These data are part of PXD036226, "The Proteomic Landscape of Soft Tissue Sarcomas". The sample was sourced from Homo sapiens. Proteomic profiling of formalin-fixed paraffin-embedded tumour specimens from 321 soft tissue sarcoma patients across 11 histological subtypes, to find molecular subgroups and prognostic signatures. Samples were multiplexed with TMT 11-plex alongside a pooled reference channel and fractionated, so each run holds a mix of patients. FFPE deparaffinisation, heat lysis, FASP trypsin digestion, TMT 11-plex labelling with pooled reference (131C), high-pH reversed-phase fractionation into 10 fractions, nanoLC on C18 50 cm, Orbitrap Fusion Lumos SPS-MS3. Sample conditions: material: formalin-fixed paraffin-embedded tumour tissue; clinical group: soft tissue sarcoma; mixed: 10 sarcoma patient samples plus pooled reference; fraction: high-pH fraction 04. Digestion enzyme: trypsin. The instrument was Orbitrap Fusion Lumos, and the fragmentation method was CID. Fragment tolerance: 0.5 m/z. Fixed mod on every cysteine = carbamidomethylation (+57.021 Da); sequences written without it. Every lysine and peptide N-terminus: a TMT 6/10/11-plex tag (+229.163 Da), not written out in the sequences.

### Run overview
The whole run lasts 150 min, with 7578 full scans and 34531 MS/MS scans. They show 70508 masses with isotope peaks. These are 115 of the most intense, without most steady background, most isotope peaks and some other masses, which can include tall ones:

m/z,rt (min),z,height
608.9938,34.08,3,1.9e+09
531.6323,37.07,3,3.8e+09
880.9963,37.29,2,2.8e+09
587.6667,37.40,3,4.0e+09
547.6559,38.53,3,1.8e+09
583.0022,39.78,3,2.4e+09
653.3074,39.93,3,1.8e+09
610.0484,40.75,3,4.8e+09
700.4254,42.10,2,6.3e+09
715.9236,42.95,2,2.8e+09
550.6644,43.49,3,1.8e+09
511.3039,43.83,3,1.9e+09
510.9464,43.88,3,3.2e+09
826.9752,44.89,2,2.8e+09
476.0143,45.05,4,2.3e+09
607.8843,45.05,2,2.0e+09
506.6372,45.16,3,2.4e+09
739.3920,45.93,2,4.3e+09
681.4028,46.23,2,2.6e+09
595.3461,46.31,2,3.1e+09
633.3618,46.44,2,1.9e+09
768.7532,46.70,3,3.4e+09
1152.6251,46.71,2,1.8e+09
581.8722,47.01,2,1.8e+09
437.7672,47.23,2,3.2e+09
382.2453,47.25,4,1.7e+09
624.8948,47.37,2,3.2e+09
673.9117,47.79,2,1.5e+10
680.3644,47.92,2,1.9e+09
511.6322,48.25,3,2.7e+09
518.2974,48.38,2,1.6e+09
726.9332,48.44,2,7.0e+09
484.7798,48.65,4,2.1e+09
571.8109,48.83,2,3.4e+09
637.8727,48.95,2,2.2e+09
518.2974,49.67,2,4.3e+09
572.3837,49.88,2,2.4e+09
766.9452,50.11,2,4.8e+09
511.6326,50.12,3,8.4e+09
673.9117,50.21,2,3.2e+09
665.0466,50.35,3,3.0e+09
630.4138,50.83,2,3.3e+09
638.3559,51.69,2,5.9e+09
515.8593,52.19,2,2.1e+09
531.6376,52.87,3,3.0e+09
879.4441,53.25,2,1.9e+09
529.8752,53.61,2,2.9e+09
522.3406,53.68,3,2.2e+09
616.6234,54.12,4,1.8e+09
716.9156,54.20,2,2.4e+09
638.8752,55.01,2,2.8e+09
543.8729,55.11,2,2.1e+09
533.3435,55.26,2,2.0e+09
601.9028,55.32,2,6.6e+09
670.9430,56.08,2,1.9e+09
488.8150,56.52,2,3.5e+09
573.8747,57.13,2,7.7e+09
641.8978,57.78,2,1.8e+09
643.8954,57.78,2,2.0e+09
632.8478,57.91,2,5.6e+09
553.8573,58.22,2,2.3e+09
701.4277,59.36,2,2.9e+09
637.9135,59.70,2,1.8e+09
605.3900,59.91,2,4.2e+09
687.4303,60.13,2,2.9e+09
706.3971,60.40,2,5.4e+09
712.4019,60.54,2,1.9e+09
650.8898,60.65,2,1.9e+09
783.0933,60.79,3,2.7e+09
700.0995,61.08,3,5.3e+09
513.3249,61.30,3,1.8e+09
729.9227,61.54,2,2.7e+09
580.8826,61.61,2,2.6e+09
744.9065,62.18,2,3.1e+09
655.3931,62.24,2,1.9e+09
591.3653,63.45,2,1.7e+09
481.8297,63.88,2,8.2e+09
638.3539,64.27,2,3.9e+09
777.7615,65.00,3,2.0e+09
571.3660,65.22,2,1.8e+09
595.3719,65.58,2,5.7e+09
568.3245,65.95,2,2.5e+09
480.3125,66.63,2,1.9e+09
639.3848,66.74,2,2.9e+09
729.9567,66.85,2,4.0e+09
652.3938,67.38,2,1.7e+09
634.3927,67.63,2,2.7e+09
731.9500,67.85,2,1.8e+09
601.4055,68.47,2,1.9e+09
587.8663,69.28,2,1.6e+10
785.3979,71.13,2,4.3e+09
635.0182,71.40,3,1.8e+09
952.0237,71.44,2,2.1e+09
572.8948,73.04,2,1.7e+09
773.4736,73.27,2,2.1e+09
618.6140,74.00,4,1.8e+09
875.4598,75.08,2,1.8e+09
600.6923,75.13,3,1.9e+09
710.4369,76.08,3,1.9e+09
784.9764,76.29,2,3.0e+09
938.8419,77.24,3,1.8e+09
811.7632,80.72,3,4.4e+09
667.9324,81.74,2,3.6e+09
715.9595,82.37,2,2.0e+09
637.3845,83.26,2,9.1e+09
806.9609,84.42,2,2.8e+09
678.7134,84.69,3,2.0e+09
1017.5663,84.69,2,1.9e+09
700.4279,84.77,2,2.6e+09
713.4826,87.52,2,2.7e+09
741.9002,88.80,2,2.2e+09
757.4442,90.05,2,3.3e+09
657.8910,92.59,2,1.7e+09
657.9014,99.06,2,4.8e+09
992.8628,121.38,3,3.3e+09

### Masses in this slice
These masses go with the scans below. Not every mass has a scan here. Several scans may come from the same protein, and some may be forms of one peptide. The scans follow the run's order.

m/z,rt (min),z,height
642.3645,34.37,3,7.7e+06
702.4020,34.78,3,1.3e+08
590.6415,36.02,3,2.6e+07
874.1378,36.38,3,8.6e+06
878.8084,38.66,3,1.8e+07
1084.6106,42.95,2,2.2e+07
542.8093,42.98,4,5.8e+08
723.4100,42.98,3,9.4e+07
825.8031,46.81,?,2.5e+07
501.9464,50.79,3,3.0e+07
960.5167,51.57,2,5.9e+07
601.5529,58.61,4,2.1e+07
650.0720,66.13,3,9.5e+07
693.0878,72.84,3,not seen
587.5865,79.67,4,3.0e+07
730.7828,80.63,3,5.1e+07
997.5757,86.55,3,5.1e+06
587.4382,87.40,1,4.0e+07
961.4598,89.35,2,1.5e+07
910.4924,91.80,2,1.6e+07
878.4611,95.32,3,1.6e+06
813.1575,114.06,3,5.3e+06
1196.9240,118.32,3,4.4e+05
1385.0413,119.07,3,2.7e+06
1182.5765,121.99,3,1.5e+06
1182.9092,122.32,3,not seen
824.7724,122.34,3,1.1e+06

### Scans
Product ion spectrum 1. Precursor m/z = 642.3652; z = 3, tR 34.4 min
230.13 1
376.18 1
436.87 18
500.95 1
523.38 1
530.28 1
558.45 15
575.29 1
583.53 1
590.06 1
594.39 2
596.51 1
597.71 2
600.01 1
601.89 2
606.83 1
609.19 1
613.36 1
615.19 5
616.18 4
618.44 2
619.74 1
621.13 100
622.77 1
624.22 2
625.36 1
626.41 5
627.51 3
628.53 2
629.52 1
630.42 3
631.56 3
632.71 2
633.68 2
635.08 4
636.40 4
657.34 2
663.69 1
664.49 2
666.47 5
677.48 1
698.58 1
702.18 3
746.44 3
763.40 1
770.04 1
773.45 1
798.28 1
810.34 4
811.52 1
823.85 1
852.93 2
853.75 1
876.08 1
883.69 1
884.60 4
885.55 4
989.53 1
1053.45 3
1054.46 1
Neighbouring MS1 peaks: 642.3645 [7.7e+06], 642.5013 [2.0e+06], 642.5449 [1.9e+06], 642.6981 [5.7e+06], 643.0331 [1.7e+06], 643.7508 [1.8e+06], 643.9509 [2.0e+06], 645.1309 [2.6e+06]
Candidate: VKADQDSEAM[+15.9949]K [99%]
From: Talin-1 (TLN1, Q9Y490)
Peak annotations: b4++ = 436.87; b6++ = 558.45; p-H2O+++ = 636.40; b8++ = 666.47; b9++ = 702.18; y5 = 810.34; y5 isotope = 811.52; y7 = 1053.45; y7 isotope = 1054.46

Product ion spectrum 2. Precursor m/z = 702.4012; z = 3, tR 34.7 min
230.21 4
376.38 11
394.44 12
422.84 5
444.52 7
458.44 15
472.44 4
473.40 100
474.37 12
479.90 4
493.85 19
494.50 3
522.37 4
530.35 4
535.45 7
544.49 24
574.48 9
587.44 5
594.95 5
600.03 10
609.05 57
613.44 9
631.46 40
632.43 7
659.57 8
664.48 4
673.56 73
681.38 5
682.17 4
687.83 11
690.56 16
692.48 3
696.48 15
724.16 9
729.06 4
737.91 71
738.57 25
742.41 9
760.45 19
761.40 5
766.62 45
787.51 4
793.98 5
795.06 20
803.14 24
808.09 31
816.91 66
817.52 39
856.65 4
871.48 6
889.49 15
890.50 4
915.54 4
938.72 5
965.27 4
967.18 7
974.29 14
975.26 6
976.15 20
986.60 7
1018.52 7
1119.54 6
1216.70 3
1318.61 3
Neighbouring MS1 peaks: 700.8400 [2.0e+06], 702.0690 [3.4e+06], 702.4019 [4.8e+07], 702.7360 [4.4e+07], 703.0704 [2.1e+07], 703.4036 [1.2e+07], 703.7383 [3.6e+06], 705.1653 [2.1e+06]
Candidate: KAEGAATEEEGTPK [99%]
From: Brain acid soluble protein 1 (BASP1, P80723)
Peak annotations: y1 = 376.38; b3++ = 394.44; b4++ = 422.84; b5++ = 458.44; y2 = 473.40; y2 isotope = 474.37; b6++ = 493.85; b7-H2O++ = 535.45; b7++ = 544.49; y3 = 574.48; b1 = 587.44; b8-H2O++ = 600.03; b8++ = 609.05; y4-H2O = 613.44; y4 = 631.46; y4 isotope = 632.43; b9-H2O++ = 664.48; b9++ = 673.56; p-H2O+++ = 696.48; b10-H2O++ = 729.06; b10++ = 737.91; y5-H2O = 742.41; y5 = 760.45; y5 isotope = 761.40; b11++ = 766.62; b3 = 787.51; b12-H2O++ = 808.09; b12++ = 816.91; b13-H2O++ = 856.65; y6-H2O = 871.48; y6 = 889.49; y6 isotope = 890.50; b5 = 915.54; b6 = 986.60; y7 = 1018.52; y8 = 1119.54; b8 = 1216.70; y11 = 1318.61

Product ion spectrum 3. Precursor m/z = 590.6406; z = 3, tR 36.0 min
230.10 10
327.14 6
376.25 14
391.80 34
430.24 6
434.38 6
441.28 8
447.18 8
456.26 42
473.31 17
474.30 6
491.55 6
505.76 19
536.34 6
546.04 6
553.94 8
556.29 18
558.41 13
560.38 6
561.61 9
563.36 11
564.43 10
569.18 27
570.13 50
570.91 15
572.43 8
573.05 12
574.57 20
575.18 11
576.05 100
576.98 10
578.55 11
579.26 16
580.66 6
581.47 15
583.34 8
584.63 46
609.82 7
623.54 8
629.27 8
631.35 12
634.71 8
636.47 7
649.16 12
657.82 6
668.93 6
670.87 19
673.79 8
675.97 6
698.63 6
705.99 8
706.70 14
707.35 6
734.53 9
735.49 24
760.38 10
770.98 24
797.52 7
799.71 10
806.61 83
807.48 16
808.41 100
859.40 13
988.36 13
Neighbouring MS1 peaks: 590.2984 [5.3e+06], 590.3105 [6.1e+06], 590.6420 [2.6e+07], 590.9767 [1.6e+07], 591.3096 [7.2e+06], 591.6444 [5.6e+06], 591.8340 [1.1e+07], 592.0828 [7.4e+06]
Relative to scan 2, this peptide measures about 335.28 Da lighter. Recurring here: scan 2's y1, y2, y4 and y5. Moved by the same mass, divided by the ion's charge: scan 2's b9++ to 505.76 (b8++ here), b10++ to 570.13 (b9++ here), b12++ to 649.16 (b11++ here).
Candidate: AEGAATEEEGTPK with a sodium ion in place of a proton (+21.982 Da) (unlocalised) [90%]
From: Brain acid soluble protein 1 (BASP1, P80723)
Peak annotations: y1 = 376.25; b2 = 430.24; y6-H2O++ = 447.18; y6++ = 456.26; y2 = 473.31; y2 isotope = 474.30; b8++ = 505.76; b4 = 558.41; b9++ = 570.13; p-H2O+++ = 584.63; b5 = 629.27; y4 = 631.35; b11++ = 649.16; y11++ = 670.87; y12++ = 735.49; y5 = 760.38; b7 = 859.40

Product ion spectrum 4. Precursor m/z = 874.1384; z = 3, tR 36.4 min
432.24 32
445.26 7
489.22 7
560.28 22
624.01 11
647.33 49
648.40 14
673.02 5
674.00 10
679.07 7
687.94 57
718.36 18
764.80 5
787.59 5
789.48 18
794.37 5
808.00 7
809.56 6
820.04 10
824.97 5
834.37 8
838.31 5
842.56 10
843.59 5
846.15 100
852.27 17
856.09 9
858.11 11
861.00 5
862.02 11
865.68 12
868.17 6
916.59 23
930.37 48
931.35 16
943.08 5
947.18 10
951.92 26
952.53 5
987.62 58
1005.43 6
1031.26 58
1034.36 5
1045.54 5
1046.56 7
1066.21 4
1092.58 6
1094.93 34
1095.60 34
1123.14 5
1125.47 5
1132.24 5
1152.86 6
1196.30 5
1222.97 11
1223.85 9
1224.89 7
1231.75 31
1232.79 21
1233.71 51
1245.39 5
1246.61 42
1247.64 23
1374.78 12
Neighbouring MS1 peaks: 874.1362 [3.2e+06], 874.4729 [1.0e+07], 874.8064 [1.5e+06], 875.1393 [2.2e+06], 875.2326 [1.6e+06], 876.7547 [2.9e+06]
Candidate: SDGAPASDSKPGSSEAAPSSK [99%]
From: Brain acid soluble protein 1 (BASP1, P80723)
Peak annotations: b2 = 432.24; y2-H2O = 445.26; b3 = 489.22; b4 = 560.28; y11++ = 624.01; y4 = 647.33; y4 isotope = 648.40; b10++ or y17+++ = 687.94; y5 = 718.36; b12++ = 764.80; y6 = 789.48; y13++ = 846.15; b14++ = 852.27; b15++ = 916.59; b8 = 930.37; b8 isotope = 931.35; b16-H2O++ = 943.08; y15++ = 947.18; b16++ = 951.92; b17++ = 987.62; y8 = 1005.43; y17++ = 1031.26; y9 = 1092.58; y19++ = 1094.93; b20++ = 1123.14; y20++ = 1152.86; y11 = 1246.61; y11 isotope = 1247.64; b10 = 1374.78

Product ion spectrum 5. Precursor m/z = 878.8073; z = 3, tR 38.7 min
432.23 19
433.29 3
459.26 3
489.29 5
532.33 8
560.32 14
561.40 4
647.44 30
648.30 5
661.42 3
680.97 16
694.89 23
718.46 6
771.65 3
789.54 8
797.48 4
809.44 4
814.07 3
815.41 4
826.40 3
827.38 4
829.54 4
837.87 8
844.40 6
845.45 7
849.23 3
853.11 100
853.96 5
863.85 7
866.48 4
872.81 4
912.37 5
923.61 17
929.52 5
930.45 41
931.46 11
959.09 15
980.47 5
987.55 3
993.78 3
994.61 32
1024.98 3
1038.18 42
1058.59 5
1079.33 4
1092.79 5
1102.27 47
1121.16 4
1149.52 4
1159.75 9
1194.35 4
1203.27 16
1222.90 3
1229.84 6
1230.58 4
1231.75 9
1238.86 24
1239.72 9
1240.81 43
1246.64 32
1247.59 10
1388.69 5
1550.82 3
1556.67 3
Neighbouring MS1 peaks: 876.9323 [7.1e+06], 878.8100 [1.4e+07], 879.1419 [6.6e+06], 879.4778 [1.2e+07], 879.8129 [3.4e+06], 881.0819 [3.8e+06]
Candidate: unassigned

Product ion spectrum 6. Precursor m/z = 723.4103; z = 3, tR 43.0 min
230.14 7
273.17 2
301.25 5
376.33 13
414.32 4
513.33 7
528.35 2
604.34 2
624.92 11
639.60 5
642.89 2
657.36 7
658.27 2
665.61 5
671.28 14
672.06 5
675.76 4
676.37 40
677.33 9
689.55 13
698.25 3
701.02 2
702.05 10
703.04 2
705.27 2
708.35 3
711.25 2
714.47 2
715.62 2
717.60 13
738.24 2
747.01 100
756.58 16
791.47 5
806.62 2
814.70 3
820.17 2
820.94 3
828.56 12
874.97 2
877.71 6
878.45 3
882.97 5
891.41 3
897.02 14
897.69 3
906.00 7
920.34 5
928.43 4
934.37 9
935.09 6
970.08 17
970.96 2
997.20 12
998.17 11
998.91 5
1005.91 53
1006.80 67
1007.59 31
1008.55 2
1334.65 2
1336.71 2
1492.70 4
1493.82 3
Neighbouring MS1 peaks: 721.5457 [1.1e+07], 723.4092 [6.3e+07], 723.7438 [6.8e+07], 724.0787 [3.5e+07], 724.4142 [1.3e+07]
Candidate: AINEAYKEDYHK [99%]
From: Annexin A6 (ANXA6, P08133)
Peak annotations: a1 = 273.17; b1 = 301.25; y1 = 376.33; b2 = 414.32; y2 = 513.33; b3 = 528.35; b7++ = 624.92; y6++ = 639.60; b4 = 657.36; b4 isotope = 658.27; y3 = 676.37; y3 isotope = 677.33; b8++ = 689.55; p-H2O+++ = 717.60; b9++ = 747.01; y8++ = 756.58; y4 = 791.47; y9++ = 820.94; b10++ = 828.56; b6 = 891.41; b11++ = 897.02; y5 = 920.34; y11++ = 934.37; b9 = 1492.70

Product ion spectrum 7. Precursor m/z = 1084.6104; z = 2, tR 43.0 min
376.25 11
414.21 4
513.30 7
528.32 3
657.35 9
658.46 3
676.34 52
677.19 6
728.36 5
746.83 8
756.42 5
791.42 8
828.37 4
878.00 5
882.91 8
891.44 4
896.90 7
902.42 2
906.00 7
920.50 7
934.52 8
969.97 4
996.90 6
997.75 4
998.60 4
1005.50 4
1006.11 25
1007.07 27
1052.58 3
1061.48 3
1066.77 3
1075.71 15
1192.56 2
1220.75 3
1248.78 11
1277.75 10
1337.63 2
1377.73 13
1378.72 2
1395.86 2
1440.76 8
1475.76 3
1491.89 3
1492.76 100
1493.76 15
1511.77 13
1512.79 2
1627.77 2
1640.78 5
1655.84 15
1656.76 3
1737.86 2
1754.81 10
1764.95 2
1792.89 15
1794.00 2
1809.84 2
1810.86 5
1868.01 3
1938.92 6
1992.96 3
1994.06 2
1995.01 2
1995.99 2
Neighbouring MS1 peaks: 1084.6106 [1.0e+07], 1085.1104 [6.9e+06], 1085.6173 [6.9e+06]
Same neutral mass as scan 6, in a different charge state and at about the same time. Shared peaks include scan 6's b11++, y1, y2, y3, y4, y5, y8++ and y11++.
Candidate: AINEAYKEDYHK [99%]
From: Annexin A6 (ANXA6, P08133)
Peak annotations: y1 = 376.25; b2 = 414.21; y2 = 513.30; b3 = 528.32; b4 = 657.35; y3 = 676.34; y3 isotope = 677.19; b5 = 728.36; b9++ = 746.83; y8++ = 756.42; y4 = 791.42; b10++ = 828.37; y10++ = 878.00; b6 = 891.44; b11++ = 896.90; y5-H2O = 902.42; y5 = 920.50; y11++ = 934.52; p-H2O++ = 1075.71; a7 = 1220.75; b7 = 1248.78; y6 = 1277.75; b8 = 1377.73; b8 isotope = 1378.72; y7 = 1440.76; b9-NH3 = 1475.76; b9 = 1492.76; y8 = 1511.77; y8 isotope = 1512.79; a10 = 1627.77; y9 = 1640.78; b10 = 1655.84; b10 isotope = 1656.76; y10-NH3 = 1737.86; y10 = 1754.81; a11 = 1764.95; b11 = 1792.89; b11 isotope = 1794.00; y11 = 1868.01

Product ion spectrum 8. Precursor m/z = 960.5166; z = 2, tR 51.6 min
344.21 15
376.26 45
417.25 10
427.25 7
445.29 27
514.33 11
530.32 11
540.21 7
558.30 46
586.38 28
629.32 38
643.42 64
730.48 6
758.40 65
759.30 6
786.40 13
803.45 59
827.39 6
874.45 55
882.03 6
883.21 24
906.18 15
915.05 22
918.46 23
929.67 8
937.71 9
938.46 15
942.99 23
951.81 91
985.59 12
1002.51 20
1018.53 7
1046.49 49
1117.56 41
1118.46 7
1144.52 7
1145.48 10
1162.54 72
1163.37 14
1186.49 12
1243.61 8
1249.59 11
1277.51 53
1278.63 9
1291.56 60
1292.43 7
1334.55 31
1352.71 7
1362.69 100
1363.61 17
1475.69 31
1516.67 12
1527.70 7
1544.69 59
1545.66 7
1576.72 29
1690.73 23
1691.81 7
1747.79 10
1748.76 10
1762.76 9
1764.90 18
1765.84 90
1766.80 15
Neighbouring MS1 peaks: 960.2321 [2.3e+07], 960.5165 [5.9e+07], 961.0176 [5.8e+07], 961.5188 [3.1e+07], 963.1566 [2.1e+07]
Candidate: NTIAECQACGPLK [99%]
From: Thrombospondin-4 (THBS4, P35443)
Peak annotations: b1 = 344.21; y1 = 376.26; a2 = 417.25; b2-H2O = 427.25; b2 = 445.29; a3 = 530.32; b3-H2O = 540.21; b3 = 558.30; y3 = 586.38; b4 = 629.32; y4 = 643.42; a5 = 730.48; b5 = 758.40; b5 isotope = 759.30; y5-NH3 = 786.40; y5 = 803.45; y6 = 874.45; b6 = 918.46; p-H2O++ = 951.81; y7-NH3 = 985.59; y7 = 1002.51; a7 = 1018.53; b7 = 1046.49; b8 = 1117.56; b8 isotope = 1118.46; y8-H2O = 1144.52; y8-NH3 = 1145.48; y8 = 1162.54; y8 isotope = 1163.37; a9 = 1249.59; b9 = 1277.51; b9 isotope = 1278.63; y9 = 1291.56; y9 isotope = 1292.43; b10 = 1334.55; y10 = 1362.69; y10 isotope = 1363.61; y11 = 1475.69; a12 = 1516.67; b12-NH3 = 1527.70; b12 = 1544.69; b12 isotope = 1545.66; y12 = 1576.72

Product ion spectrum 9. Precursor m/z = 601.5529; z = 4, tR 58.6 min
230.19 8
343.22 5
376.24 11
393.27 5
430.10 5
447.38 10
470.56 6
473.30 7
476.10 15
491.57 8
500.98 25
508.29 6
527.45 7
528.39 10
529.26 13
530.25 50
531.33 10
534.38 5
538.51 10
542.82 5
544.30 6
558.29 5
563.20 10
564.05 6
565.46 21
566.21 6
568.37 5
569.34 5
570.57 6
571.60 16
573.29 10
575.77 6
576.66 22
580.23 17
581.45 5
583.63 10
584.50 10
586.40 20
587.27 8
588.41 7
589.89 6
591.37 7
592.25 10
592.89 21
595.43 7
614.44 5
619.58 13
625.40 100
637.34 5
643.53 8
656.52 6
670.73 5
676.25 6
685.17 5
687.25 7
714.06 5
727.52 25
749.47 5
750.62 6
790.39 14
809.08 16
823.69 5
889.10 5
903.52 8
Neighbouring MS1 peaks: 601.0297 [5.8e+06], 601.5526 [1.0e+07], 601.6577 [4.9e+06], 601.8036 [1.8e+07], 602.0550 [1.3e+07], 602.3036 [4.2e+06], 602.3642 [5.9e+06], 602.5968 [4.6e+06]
Candidate: YHPCYPGVHCINLSPGFR [99%]
From: Thrombospondin-4 (THBS4, P35443)
Peak annotations: b1 = 393.27; y4 = 476.10; b10+++ = 500.98; b2 = 530.25; b2 isotope = 531.33; y5 = 563.20; b12+++ = 576.66; y16+++ = 625.40; y6 = 676.25; y13++ = 727.52; y7 = 790.39; y14++ = 809.08; y15++ = 889.10; y8 = 903.52

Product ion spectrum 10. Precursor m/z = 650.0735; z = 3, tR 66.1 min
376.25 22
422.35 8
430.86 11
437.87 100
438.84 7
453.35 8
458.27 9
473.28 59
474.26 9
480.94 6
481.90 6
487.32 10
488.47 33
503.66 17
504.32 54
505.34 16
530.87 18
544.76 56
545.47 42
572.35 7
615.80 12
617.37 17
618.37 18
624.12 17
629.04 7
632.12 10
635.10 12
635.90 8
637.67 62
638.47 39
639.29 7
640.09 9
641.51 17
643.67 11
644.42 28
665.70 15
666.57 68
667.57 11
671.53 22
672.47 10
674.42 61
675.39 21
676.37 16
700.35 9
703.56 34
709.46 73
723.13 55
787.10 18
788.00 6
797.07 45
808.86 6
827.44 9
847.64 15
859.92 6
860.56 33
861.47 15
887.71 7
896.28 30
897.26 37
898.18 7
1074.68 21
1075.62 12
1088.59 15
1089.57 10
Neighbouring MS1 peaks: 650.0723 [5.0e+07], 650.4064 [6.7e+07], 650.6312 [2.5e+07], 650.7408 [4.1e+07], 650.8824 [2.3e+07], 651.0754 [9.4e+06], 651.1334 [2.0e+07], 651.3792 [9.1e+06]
Candidate: none found

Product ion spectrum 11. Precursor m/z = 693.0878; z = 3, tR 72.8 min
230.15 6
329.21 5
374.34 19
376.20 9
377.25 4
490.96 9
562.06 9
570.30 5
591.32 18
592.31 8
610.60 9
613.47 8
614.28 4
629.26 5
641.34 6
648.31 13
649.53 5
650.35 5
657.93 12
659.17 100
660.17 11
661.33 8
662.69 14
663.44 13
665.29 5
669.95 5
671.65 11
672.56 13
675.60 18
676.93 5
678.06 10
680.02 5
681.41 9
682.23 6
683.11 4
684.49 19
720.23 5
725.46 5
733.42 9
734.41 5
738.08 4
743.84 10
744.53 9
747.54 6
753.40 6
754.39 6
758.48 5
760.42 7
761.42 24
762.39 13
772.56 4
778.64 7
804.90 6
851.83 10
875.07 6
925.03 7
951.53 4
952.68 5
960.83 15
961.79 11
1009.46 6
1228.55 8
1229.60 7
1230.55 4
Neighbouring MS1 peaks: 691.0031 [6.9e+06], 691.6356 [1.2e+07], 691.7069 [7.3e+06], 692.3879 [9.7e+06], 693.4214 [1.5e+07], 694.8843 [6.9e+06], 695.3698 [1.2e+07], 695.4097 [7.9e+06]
Candidate: none found

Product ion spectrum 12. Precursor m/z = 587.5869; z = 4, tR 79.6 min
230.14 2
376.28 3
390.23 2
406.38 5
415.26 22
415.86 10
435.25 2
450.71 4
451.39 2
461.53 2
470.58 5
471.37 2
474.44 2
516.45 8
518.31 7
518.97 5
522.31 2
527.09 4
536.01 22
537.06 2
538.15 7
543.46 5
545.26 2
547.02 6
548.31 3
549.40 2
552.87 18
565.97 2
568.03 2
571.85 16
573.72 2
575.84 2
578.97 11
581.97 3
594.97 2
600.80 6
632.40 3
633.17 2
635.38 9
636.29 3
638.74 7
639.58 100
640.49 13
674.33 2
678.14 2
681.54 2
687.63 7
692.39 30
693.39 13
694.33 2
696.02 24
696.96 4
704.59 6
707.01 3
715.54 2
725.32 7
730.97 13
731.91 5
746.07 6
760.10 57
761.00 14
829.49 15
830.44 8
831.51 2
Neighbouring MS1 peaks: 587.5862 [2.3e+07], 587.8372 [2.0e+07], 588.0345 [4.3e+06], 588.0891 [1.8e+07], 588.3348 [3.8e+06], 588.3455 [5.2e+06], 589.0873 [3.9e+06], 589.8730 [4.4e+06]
Candidate: unidentified

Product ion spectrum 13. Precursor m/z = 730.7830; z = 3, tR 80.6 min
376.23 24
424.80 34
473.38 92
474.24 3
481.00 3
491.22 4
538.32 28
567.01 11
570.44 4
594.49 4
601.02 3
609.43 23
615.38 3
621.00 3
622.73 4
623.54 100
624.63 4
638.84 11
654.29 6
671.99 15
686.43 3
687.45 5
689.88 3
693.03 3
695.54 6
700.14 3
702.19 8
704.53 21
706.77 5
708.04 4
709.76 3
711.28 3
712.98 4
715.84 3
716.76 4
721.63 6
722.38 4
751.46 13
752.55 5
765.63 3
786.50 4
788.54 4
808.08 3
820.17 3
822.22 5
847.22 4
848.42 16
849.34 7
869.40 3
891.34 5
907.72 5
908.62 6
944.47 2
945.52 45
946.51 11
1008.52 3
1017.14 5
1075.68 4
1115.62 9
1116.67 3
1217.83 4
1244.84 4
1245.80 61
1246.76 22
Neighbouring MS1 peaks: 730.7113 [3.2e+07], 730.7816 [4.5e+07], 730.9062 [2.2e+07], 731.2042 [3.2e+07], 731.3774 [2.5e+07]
Candidate: unassigned

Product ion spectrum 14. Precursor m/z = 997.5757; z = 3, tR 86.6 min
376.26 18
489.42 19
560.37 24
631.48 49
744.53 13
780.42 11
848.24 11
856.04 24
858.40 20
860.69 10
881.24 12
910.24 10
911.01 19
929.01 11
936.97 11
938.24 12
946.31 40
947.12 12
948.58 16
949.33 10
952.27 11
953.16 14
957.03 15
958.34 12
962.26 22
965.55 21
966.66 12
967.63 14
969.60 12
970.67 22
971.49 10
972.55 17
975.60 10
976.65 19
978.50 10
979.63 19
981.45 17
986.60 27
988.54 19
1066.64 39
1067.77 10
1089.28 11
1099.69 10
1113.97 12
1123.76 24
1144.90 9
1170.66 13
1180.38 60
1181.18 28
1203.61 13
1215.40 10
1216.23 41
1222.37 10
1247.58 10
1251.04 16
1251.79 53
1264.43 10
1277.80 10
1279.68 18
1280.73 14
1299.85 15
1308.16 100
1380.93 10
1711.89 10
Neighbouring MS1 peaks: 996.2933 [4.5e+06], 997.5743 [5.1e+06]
Candidate: QHLQIQSSQPSLNEAIQNLAAIK via the M+1 peak [60%]; alternatively Q[+0.9840]HLQIQSSQPSLNEAIQNLAAIK [30%]; alternatively QHLQIQ[+0.9840]SSQPSLNEAIQNLAAIK [5%]
From: Glycine N-acyltransferase (GLYAT, Q6IB77)
Peak annotations for the first candidate: y1 = 376.26; y2 or b6++ = 489.42; y3 = 560.37; y4 = 631.48; y5 = 744.53; y14++ = 856.04; y6 = 858.40; b15-H2O++ = 936.97; b15++ = 946.31; y7-NH3 = 969.60; y7 = 986.60; b17++ = 1066.64; y8 = 1099.69; b18++ = 1123.76; y9 = 1170.66; b19++ = 1180.38; b21++ = 1251.04; b9 = 1279.68; b9 isotope = 1280.73; y10 = 1299.85; b22++ = 1308.16

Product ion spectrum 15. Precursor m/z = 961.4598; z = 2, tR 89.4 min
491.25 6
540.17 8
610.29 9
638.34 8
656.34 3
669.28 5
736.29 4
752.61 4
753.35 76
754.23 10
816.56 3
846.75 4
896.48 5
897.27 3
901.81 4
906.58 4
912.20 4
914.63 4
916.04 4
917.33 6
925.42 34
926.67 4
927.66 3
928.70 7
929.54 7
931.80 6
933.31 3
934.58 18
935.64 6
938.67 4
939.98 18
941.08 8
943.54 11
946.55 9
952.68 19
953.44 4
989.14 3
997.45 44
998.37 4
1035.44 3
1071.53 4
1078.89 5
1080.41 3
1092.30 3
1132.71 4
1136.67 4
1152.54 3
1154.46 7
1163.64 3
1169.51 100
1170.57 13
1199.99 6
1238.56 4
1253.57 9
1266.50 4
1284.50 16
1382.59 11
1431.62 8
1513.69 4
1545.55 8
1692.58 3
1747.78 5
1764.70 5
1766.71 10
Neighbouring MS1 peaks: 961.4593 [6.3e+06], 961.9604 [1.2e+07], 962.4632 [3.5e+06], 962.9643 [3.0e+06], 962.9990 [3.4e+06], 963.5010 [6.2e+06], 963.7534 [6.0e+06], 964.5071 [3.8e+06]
Candidate: FNFN[+0.9840]GDTQVEMSFR [99%]
From: Sorbin and SH3 domain-containing protein 1 (SORBS1, Q9BX66)
Peak annotations: b2 = 491.25; y4 = 540.17; a3 = 610.29; b3 = 638.34; y5 = 669.28; b4-NH3 = 736.29; b4 = 753.35; b4 isotope = 754.23; y7 = 896.48; b6 = 925.42; p-H2O++ = 952.68; y8 = 997.45; y8 isotope = 998.37; y10-NH3 = 1152.54; b8 = 1154.46; y10 = 1169.51; y10 isotope = 1170.57; b9 = 1253.57; y11-H2O = 1266.50; y11 = 1284.50; b10 = 1382.59; y12 = 1431.62; b11 = 1513.69; y13 = 1545.55; b13 = 1747.78

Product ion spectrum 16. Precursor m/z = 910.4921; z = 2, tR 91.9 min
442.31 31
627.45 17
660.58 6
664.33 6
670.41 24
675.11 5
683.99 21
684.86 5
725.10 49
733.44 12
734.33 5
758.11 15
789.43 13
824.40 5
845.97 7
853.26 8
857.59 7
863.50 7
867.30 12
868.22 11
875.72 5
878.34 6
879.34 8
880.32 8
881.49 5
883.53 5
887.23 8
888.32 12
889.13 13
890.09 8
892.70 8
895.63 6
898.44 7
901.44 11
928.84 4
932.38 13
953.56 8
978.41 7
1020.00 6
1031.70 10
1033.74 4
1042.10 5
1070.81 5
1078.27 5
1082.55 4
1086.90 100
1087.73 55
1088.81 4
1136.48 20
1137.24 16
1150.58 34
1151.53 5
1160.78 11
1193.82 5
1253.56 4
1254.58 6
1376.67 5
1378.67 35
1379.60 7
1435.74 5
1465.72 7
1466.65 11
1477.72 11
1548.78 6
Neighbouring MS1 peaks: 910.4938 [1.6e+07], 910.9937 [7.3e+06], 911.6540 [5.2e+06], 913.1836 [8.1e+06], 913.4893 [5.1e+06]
Candidate: LTSEEVFDLDGIPR [99%]
From: Serine/threonine-protein phosphatase 2B catalytic subunit beta isoform (PPP3CB, P16298)
Peak annotations: y4 = 442.31; y6 = 670.41; b5 = 789.43; p-H2O++ = 901.44; y8 = 932.38; y9 = 1031.70; b8 = 1150.58; b8 isotope = 1151.53; y10 = 1160.78; y12 = 1376.67; b10 = 1378.67; b10 isotope = 1379.60; b11 = 1435.74; y13 = 1477.72; b12 = 1548.78

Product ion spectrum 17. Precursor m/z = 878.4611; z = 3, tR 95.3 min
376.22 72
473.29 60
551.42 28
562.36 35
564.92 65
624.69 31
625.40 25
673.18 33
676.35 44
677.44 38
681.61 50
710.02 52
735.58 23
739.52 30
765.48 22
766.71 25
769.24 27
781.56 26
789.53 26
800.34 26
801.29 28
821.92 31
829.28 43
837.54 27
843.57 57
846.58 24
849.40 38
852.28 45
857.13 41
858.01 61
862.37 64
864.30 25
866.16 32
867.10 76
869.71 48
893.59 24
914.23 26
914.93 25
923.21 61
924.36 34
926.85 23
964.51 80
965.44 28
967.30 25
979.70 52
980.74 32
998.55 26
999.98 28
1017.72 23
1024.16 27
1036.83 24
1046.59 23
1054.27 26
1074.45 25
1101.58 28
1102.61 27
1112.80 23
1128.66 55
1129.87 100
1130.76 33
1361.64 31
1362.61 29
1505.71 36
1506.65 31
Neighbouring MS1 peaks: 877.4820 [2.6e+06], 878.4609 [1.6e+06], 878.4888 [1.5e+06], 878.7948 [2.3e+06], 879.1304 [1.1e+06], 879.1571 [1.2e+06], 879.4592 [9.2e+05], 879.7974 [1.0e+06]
Candidate: DPQNCQEFLGSPELINWK [90%]
From: Glycine N-acyltransferase (GLYAT, Q6IB77)
Peak annotations: y1 = 376.22; b7++ = 551.42; y2 = 562.36; y7++ = 564.92; y3 = 676.35; b9++ = 681.61; b10++ = 710.02; y4 = 789.53; b14-H2O++ = 914.23; b14++ = 923.21; b15++ = 979.70; b16++ = 1036.83; b7 = 1101.58; y7 = 1128.66; b17++ = 1129.87; b9 = 1361.64; b9 isotope = 1362.61; b11 = 1505.71; b11 isotope = 1506.65

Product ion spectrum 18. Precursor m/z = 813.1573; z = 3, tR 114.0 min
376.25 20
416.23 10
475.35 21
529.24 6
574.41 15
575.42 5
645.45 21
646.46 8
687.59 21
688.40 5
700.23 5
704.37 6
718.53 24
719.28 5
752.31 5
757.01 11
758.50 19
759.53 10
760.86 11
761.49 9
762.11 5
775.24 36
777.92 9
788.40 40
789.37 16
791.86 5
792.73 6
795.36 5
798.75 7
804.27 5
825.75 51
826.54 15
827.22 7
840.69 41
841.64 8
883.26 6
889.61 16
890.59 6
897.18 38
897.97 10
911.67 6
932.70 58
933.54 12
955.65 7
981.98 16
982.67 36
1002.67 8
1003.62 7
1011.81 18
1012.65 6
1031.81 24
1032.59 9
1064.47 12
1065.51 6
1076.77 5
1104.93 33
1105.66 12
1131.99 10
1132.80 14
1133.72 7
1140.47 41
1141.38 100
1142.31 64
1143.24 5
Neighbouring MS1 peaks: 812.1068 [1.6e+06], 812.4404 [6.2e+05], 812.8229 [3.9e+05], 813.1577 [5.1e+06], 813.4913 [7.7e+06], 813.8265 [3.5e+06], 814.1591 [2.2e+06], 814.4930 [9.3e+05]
Candidate: GELSGDFE[+14.0157]KLMLAVVK [85%]
From: Annexin A6 (ANXA6, P08133)
Peak annotations: y1 = 376.25; b2 = 416.23; y2 = 475.35; b3 = 529.24; y3 = 574.41; y3 isotope = 575.42; y4 = 645.45; y4 isotope = 646.46; b9++ = 718.53; y5 = 758.50; y5 isotope = 759.53; b10++ = 775.24; b6 = 788.40; b6 isotope = 789.37; y10++ = 825.75; b11++ = 840.69; y11++ = 883.26; y6 = 889.61; y6 isotope = 890.59; b12++ = 897.18; y12++ = 911.67; b13++ = 932.70; b14++ = 981.98; y7 = 1002.67; y14++ = 1011.81; b15++ = 1031.81

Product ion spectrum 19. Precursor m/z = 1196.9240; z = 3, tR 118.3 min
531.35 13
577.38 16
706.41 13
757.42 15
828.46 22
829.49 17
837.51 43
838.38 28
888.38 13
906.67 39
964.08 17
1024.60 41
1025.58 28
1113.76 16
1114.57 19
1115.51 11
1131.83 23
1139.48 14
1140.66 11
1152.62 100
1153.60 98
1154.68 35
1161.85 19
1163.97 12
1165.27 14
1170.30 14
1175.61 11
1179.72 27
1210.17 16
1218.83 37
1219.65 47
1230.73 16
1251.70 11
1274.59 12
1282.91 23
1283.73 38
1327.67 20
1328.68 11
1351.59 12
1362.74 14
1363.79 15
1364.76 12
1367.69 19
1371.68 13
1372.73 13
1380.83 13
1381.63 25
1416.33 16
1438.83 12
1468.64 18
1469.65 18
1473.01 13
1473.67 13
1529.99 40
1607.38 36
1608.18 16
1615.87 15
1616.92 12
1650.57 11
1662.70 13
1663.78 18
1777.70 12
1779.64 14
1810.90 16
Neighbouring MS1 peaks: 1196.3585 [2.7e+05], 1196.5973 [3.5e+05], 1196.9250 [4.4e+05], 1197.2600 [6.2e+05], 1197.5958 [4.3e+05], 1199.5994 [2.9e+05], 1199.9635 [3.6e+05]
Candidate: ELLENPVQPIN[+0.9840]DMSYFGCLDSVMENSK [30%]; alternatively ELLEN[+0.9840]PVQPINDMSYFGCLDSVMENSK [30%]; alternatively ELLENPVQ[+0.9840]PINDMSYFGCLDSVMENSK [15%]
From: Talin-1 (TLN1, Q9Y490), if the peptide is right
Peak annotations for the first candidate: y3 = 577.38; y4 = 706.41; b5 = 828.46; y5 = 837.51; y5 isotope = 838.38; b7 = 1024.60; b7 isotope = 1025.58; b8 = 1152.62; y19-H2O++ = 1210.17; y19++ = 1218.83; y9 = 1251.70; b20++ = 1283.73; b10 = 1362.74; b10 isotope = 1363.79; b22-H2O++ = 1367.69; y22++ = 1381.63; y11 = 1468.64; y11 isotope = 1469.65; b26++ = 1607.38; y26++ or y12 = 1615.87; b14 = 1810.90

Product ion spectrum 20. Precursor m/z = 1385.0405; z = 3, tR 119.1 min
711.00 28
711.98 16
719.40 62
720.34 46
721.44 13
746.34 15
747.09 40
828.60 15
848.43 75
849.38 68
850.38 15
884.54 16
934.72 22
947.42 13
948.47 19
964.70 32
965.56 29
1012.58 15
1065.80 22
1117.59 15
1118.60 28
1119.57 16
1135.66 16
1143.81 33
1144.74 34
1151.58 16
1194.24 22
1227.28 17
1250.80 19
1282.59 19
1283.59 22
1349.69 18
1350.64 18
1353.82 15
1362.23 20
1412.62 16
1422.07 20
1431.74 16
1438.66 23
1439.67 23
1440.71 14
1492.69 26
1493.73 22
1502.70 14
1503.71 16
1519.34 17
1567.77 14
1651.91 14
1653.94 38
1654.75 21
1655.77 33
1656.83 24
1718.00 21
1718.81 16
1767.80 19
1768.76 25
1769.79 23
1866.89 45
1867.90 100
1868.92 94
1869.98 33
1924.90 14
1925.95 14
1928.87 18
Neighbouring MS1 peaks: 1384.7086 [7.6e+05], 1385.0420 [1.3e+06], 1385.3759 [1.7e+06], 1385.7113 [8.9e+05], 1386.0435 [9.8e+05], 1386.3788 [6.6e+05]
Candidate: ALCGFTEAAAQAAYLVGVSDPNSQAGQQGLVEPTQFAR via the M+1 peak [30%]; alternatively ALCGFTEAAAQ[+0.9840]AAYLVGVSDPNSQAGQQGLVEPTQFAR [15%]; alternatively ALCGFTEAAAQAAYLVGVSDPNSQAGQQ[+0.9840]GLVEPTQFAR [10%]; alternatively ALCGFTEAAAQAAYLVGVSDPNSQAGQQGLVEPTQ[+0.9840]FAR [10%]
From: Talin-1 (TLN1, Q9Y490), if the peptide is right
Peak annotations for the first candidate: y6 = 719.40; y7 = 848.43; y8 = 947.42; y18++ = 964.70; y20++ = 1065.80; y10 = 1117.59; y22++ = 1143.81; b11 = 1349.69; b11 isotope = 1350.64; b15 = 1767.80; b15 isotope = 1768.76; b16 = 1866.89

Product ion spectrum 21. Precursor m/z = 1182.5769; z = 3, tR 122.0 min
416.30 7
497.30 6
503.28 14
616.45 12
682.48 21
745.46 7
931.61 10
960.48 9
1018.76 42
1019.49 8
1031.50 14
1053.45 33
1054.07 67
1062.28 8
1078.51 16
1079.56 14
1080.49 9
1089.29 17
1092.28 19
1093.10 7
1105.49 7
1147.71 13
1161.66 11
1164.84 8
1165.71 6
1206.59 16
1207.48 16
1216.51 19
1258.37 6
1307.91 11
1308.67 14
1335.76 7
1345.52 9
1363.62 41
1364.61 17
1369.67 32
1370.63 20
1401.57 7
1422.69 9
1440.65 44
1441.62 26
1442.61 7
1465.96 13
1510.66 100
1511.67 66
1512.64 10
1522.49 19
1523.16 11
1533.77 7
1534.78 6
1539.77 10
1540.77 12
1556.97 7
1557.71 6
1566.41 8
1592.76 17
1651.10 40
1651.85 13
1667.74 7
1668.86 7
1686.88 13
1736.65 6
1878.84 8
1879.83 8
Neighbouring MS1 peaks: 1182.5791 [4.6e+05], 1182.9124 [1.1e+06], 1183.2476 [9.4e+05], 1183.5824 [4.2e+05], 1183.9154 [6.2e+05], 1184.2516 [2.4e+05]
Candidate: LSGGDDDAAGQFFPEAAQVAYQM[+15.9949]WELSAVAR [99%]
From: Annexin A6 (ANXA6, P08133)
Peak annotations: y4 = 416.30; y5 = 503.28; y6 = 616.45; b12++ = 682.48; y7 = 745.46; b8 = 960.48; y18++ = 1018.76; b9 = 1031.50; b19++ = 1053.45; y9 = 1078.51; y9 isotope = 1079.56; b20++ = 1089.29; y19++ = 1092.28; b21-H2O++ = 1161.66; y10 = 1206.59; b11 = 1216.51; y22++ = 1258.37; b23++ = 1307.91; b12-H2O = 1345.52; b12 = 1363.62; b12 isotope = 1364.61; y11 = 1369.67; y11 isotope = 1370.63; y12-H2O = 1422.69; y12 = 1440.65; y12 isotope = 1441.62; b25++ = 1465.96; b13 = 1510.66; b13 isotope = 1511.67; b26++ = 1522.49; y13 = 1539.77; y13 isotope = 1540.77; b29++ = 1651.10; y14 = 1667.74; y14 isotope = 1668.86; b15 = 1736.65; b17 = 1878.84; b17 isotope = 1879.83

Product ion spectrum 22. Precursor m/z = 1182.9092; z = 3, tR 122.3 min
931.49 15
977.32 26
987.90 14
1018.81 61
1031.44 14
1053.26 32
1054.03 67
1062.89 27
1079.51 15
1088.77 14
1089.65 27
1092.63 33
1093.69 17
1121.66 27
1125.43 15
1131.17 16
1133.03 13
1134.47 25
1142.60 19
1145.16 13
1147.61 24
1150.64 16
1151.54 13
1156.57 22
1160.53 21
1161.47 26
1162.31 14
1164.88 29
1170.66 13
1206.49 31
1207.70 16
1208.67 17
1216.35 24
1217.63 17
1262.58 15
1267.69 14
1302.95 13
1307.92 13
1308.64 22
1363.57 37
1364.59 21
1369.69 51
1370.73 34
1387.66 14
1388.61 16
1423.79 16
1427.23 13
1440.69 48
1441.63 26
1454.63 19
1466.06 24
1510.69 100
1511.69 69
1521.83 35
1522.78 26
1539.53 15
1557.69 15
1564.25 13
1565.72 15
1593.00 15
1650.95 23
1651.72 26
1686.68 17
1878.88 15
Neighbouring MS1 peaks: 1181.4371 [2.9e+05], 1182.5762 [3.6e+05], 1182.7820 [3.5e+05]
Candidate: LSGGDDDAAGQFFPEAAQ[+0.9840]VAYQM[+15.9949]WELSAVAR [40%]; alternatively LSGGDDDAAGQFFPEAAQVAYQM[+15.9949]WELSAVAR via the M+1 peak [25%]; alternatively LSGGDDDAAGQ[+0.9840]FFPEAAQVAYQM[+15.9949]WELSAVAR [15%]
From: Annexin A6 (ANXA6, P08133)
Peak annotations for the first candidate: y8 = 931.49; y18++ = 1018.81; b9 = 1031.44; b19++ = 1054.03; b20++ = 1089.65; y19++ = 1092.63; y10 = 1206.49; b23++ = 1308.64; b12 = 1363.57; b12 isotope = 1364.59; y11 = 1369.69; y11 isotope = 1370.73; y12 = 1440.69; y12 isotope = 1441.63; b25++ = 1466.06; b13 = 1510.69; b13 isotope = 1511.69; y14-NH3 or b29++ = 1651.72; b30++ = 1686.68; b17 = 1878.88

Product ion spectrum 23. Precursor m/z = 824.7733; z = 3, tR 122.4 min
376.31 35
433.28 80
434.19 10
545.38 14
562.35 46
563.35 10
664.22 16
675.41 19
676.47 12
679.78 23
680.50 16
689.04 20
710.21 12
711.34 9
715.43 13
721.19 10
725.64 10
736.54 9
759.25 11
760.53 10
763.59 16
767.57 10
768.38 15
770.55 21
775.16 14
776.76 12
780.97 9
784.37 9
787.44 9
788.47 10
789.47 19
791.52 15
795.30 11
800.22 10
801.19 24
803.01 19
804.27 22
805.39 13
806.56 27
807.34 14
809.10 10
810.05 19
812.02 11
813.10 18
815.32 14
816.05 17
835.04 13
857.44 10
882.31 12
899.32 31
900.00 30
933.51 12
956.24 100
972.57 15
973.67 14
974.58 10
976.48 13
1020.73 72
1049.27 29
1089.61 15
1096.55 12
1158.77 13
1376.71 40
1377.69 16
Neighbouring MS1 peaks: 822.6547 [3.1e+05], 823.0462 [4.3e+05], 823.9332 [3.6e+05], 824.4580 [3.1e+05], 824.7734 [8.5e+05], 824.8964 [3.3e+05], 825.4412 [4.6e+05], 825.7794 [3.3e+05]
Candidate: DLPEEYLSSIYEEIEGK [99%]
From: Brefeldin A-inhibited guanine nucleotide-exchange protein 2 (ARFGEF2, Q9Y6D5)
Peak annotations: y1 = 376.31; y2 = 433.28; y2 isotope = 434.19; b7++ or y3-NH3 = 545.38; y3 = 562.35; y3 isotope = 563.35; y4 = 675.41; b10++ = 689.04; b11++ = 770.55; y5-NH3 = 787.44; b12++ = 835.04; b13++ = 899.32; y6 = 933.51; b14++ = 956.24; b6 = 976.48; b15++ = 1020.73; b16++ = 1049.27; b7 = 1089.61; y7 = 1096.55; b10 = 1376.71; b10 isotope = 1377.69

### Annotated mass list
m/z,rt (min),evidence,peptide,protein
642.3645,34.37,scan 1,VKADQDSEAM[+15.9949]K,TLN1
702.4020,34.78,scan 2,KAEGAATEEEGTPK,BASP1
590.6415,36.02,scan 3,AEGAATEEEGTPK with a sodium ion in place of a proton (+21.982 Da) (unlocalised),BASP1
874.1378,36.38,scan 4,SDGAPASDSKPGSSEAAPSSK,BASP1
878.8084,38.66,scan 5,unlabelled,-
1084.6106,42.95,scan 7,AINEAYKEDYHK,ANXA6
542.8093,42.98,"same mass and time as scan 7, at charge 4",AINEAYKEDYHK,ANXA6
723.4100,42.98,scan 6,AINEAYKEDYHK,ANXA6
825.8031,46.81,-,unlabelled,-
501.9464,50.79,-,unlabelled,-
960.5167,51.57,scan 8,NTIAECQACGPLK,THBS4
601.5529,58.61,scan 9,YHPCYPGVHCINLSPGFR,THBS4
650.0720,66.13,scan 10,unlabelled,-
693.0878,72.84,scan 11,unlabelled,-
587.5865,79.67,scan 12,unlabelled,-
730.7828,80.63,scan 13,unlabelled,-
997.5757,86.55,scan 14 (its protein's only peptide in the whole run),QHLQIQSSQPSLNEAIQNLAAIK via the M+1 peak (uncertain),GLYAT (rests on one peptide)
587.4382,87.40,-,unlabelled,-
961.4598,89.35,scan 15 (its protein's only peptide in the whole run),FNFN[+0.9840]GDTQVEMSFR,SORBS1 (rests on one peptide)
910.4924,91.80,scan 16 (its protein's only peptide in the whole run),LTSEEVFDLDGIPR,PPP3CB (rests on one peptide)
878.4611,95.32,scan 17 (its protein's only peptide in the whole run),DPQNCQEFLGSPELINWK,GLYAT (rests on one peptide)
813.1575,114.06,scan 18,GELSGDFE[+14.0157]KLMLAVVK,ANXA6
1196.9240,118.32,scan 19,ELLENPVQPIN[+0.9840]DMSYFGCLDSVMENSK (only a guess),"TLN1, if the peptide is right"
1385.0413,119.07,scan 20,ALCGFTEAAAQAAYLVGVSDPNSQAGQQGLVEPTQFAR via the M+1 peak (only a guess),"TLN1, if the peptide is right"
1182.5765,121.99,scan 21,LSGGDDDAAGQFFPEAAQVAYQM[+15.9949]WELSAVAR,ANXA6
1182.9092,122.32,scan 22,LSGGDDDAAGQFFPEAAQ[+0.9840]VAYQM[+15.9949]WELSAVAR (modification uncertain),ANXA6
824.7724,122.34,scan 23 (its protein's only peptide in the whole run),DLPEEYLSSIYEEIEGK,ARFGEF2 (rests on one peptide)

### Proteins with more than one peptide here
- Scans 2, 3 and 4: 3 peptides of Brain acid soluble protein 1 (BASP1, P80723). These scans cover residues 25-38 and 164-184 of its 227 residues.
- Scans 6, 7, 18, 21 and 22: 3 peptides of Annexin A6 (ANXA6, P08133). These scans cover residues 232-247, 320-350 and 472-483 of its 673 residues.
- Scans 8 and 9: 2 peptides of Thrombospondin-4 (THBS4, P35443). These scans cover residues 253-265 and 332-349 of its 961 residues.
- Scans 14 and 17: 2 peptides of Glycine N-acyltransferase (GLYAT, Q6IB77). These scans cover residues 82-122 of its 296 residues.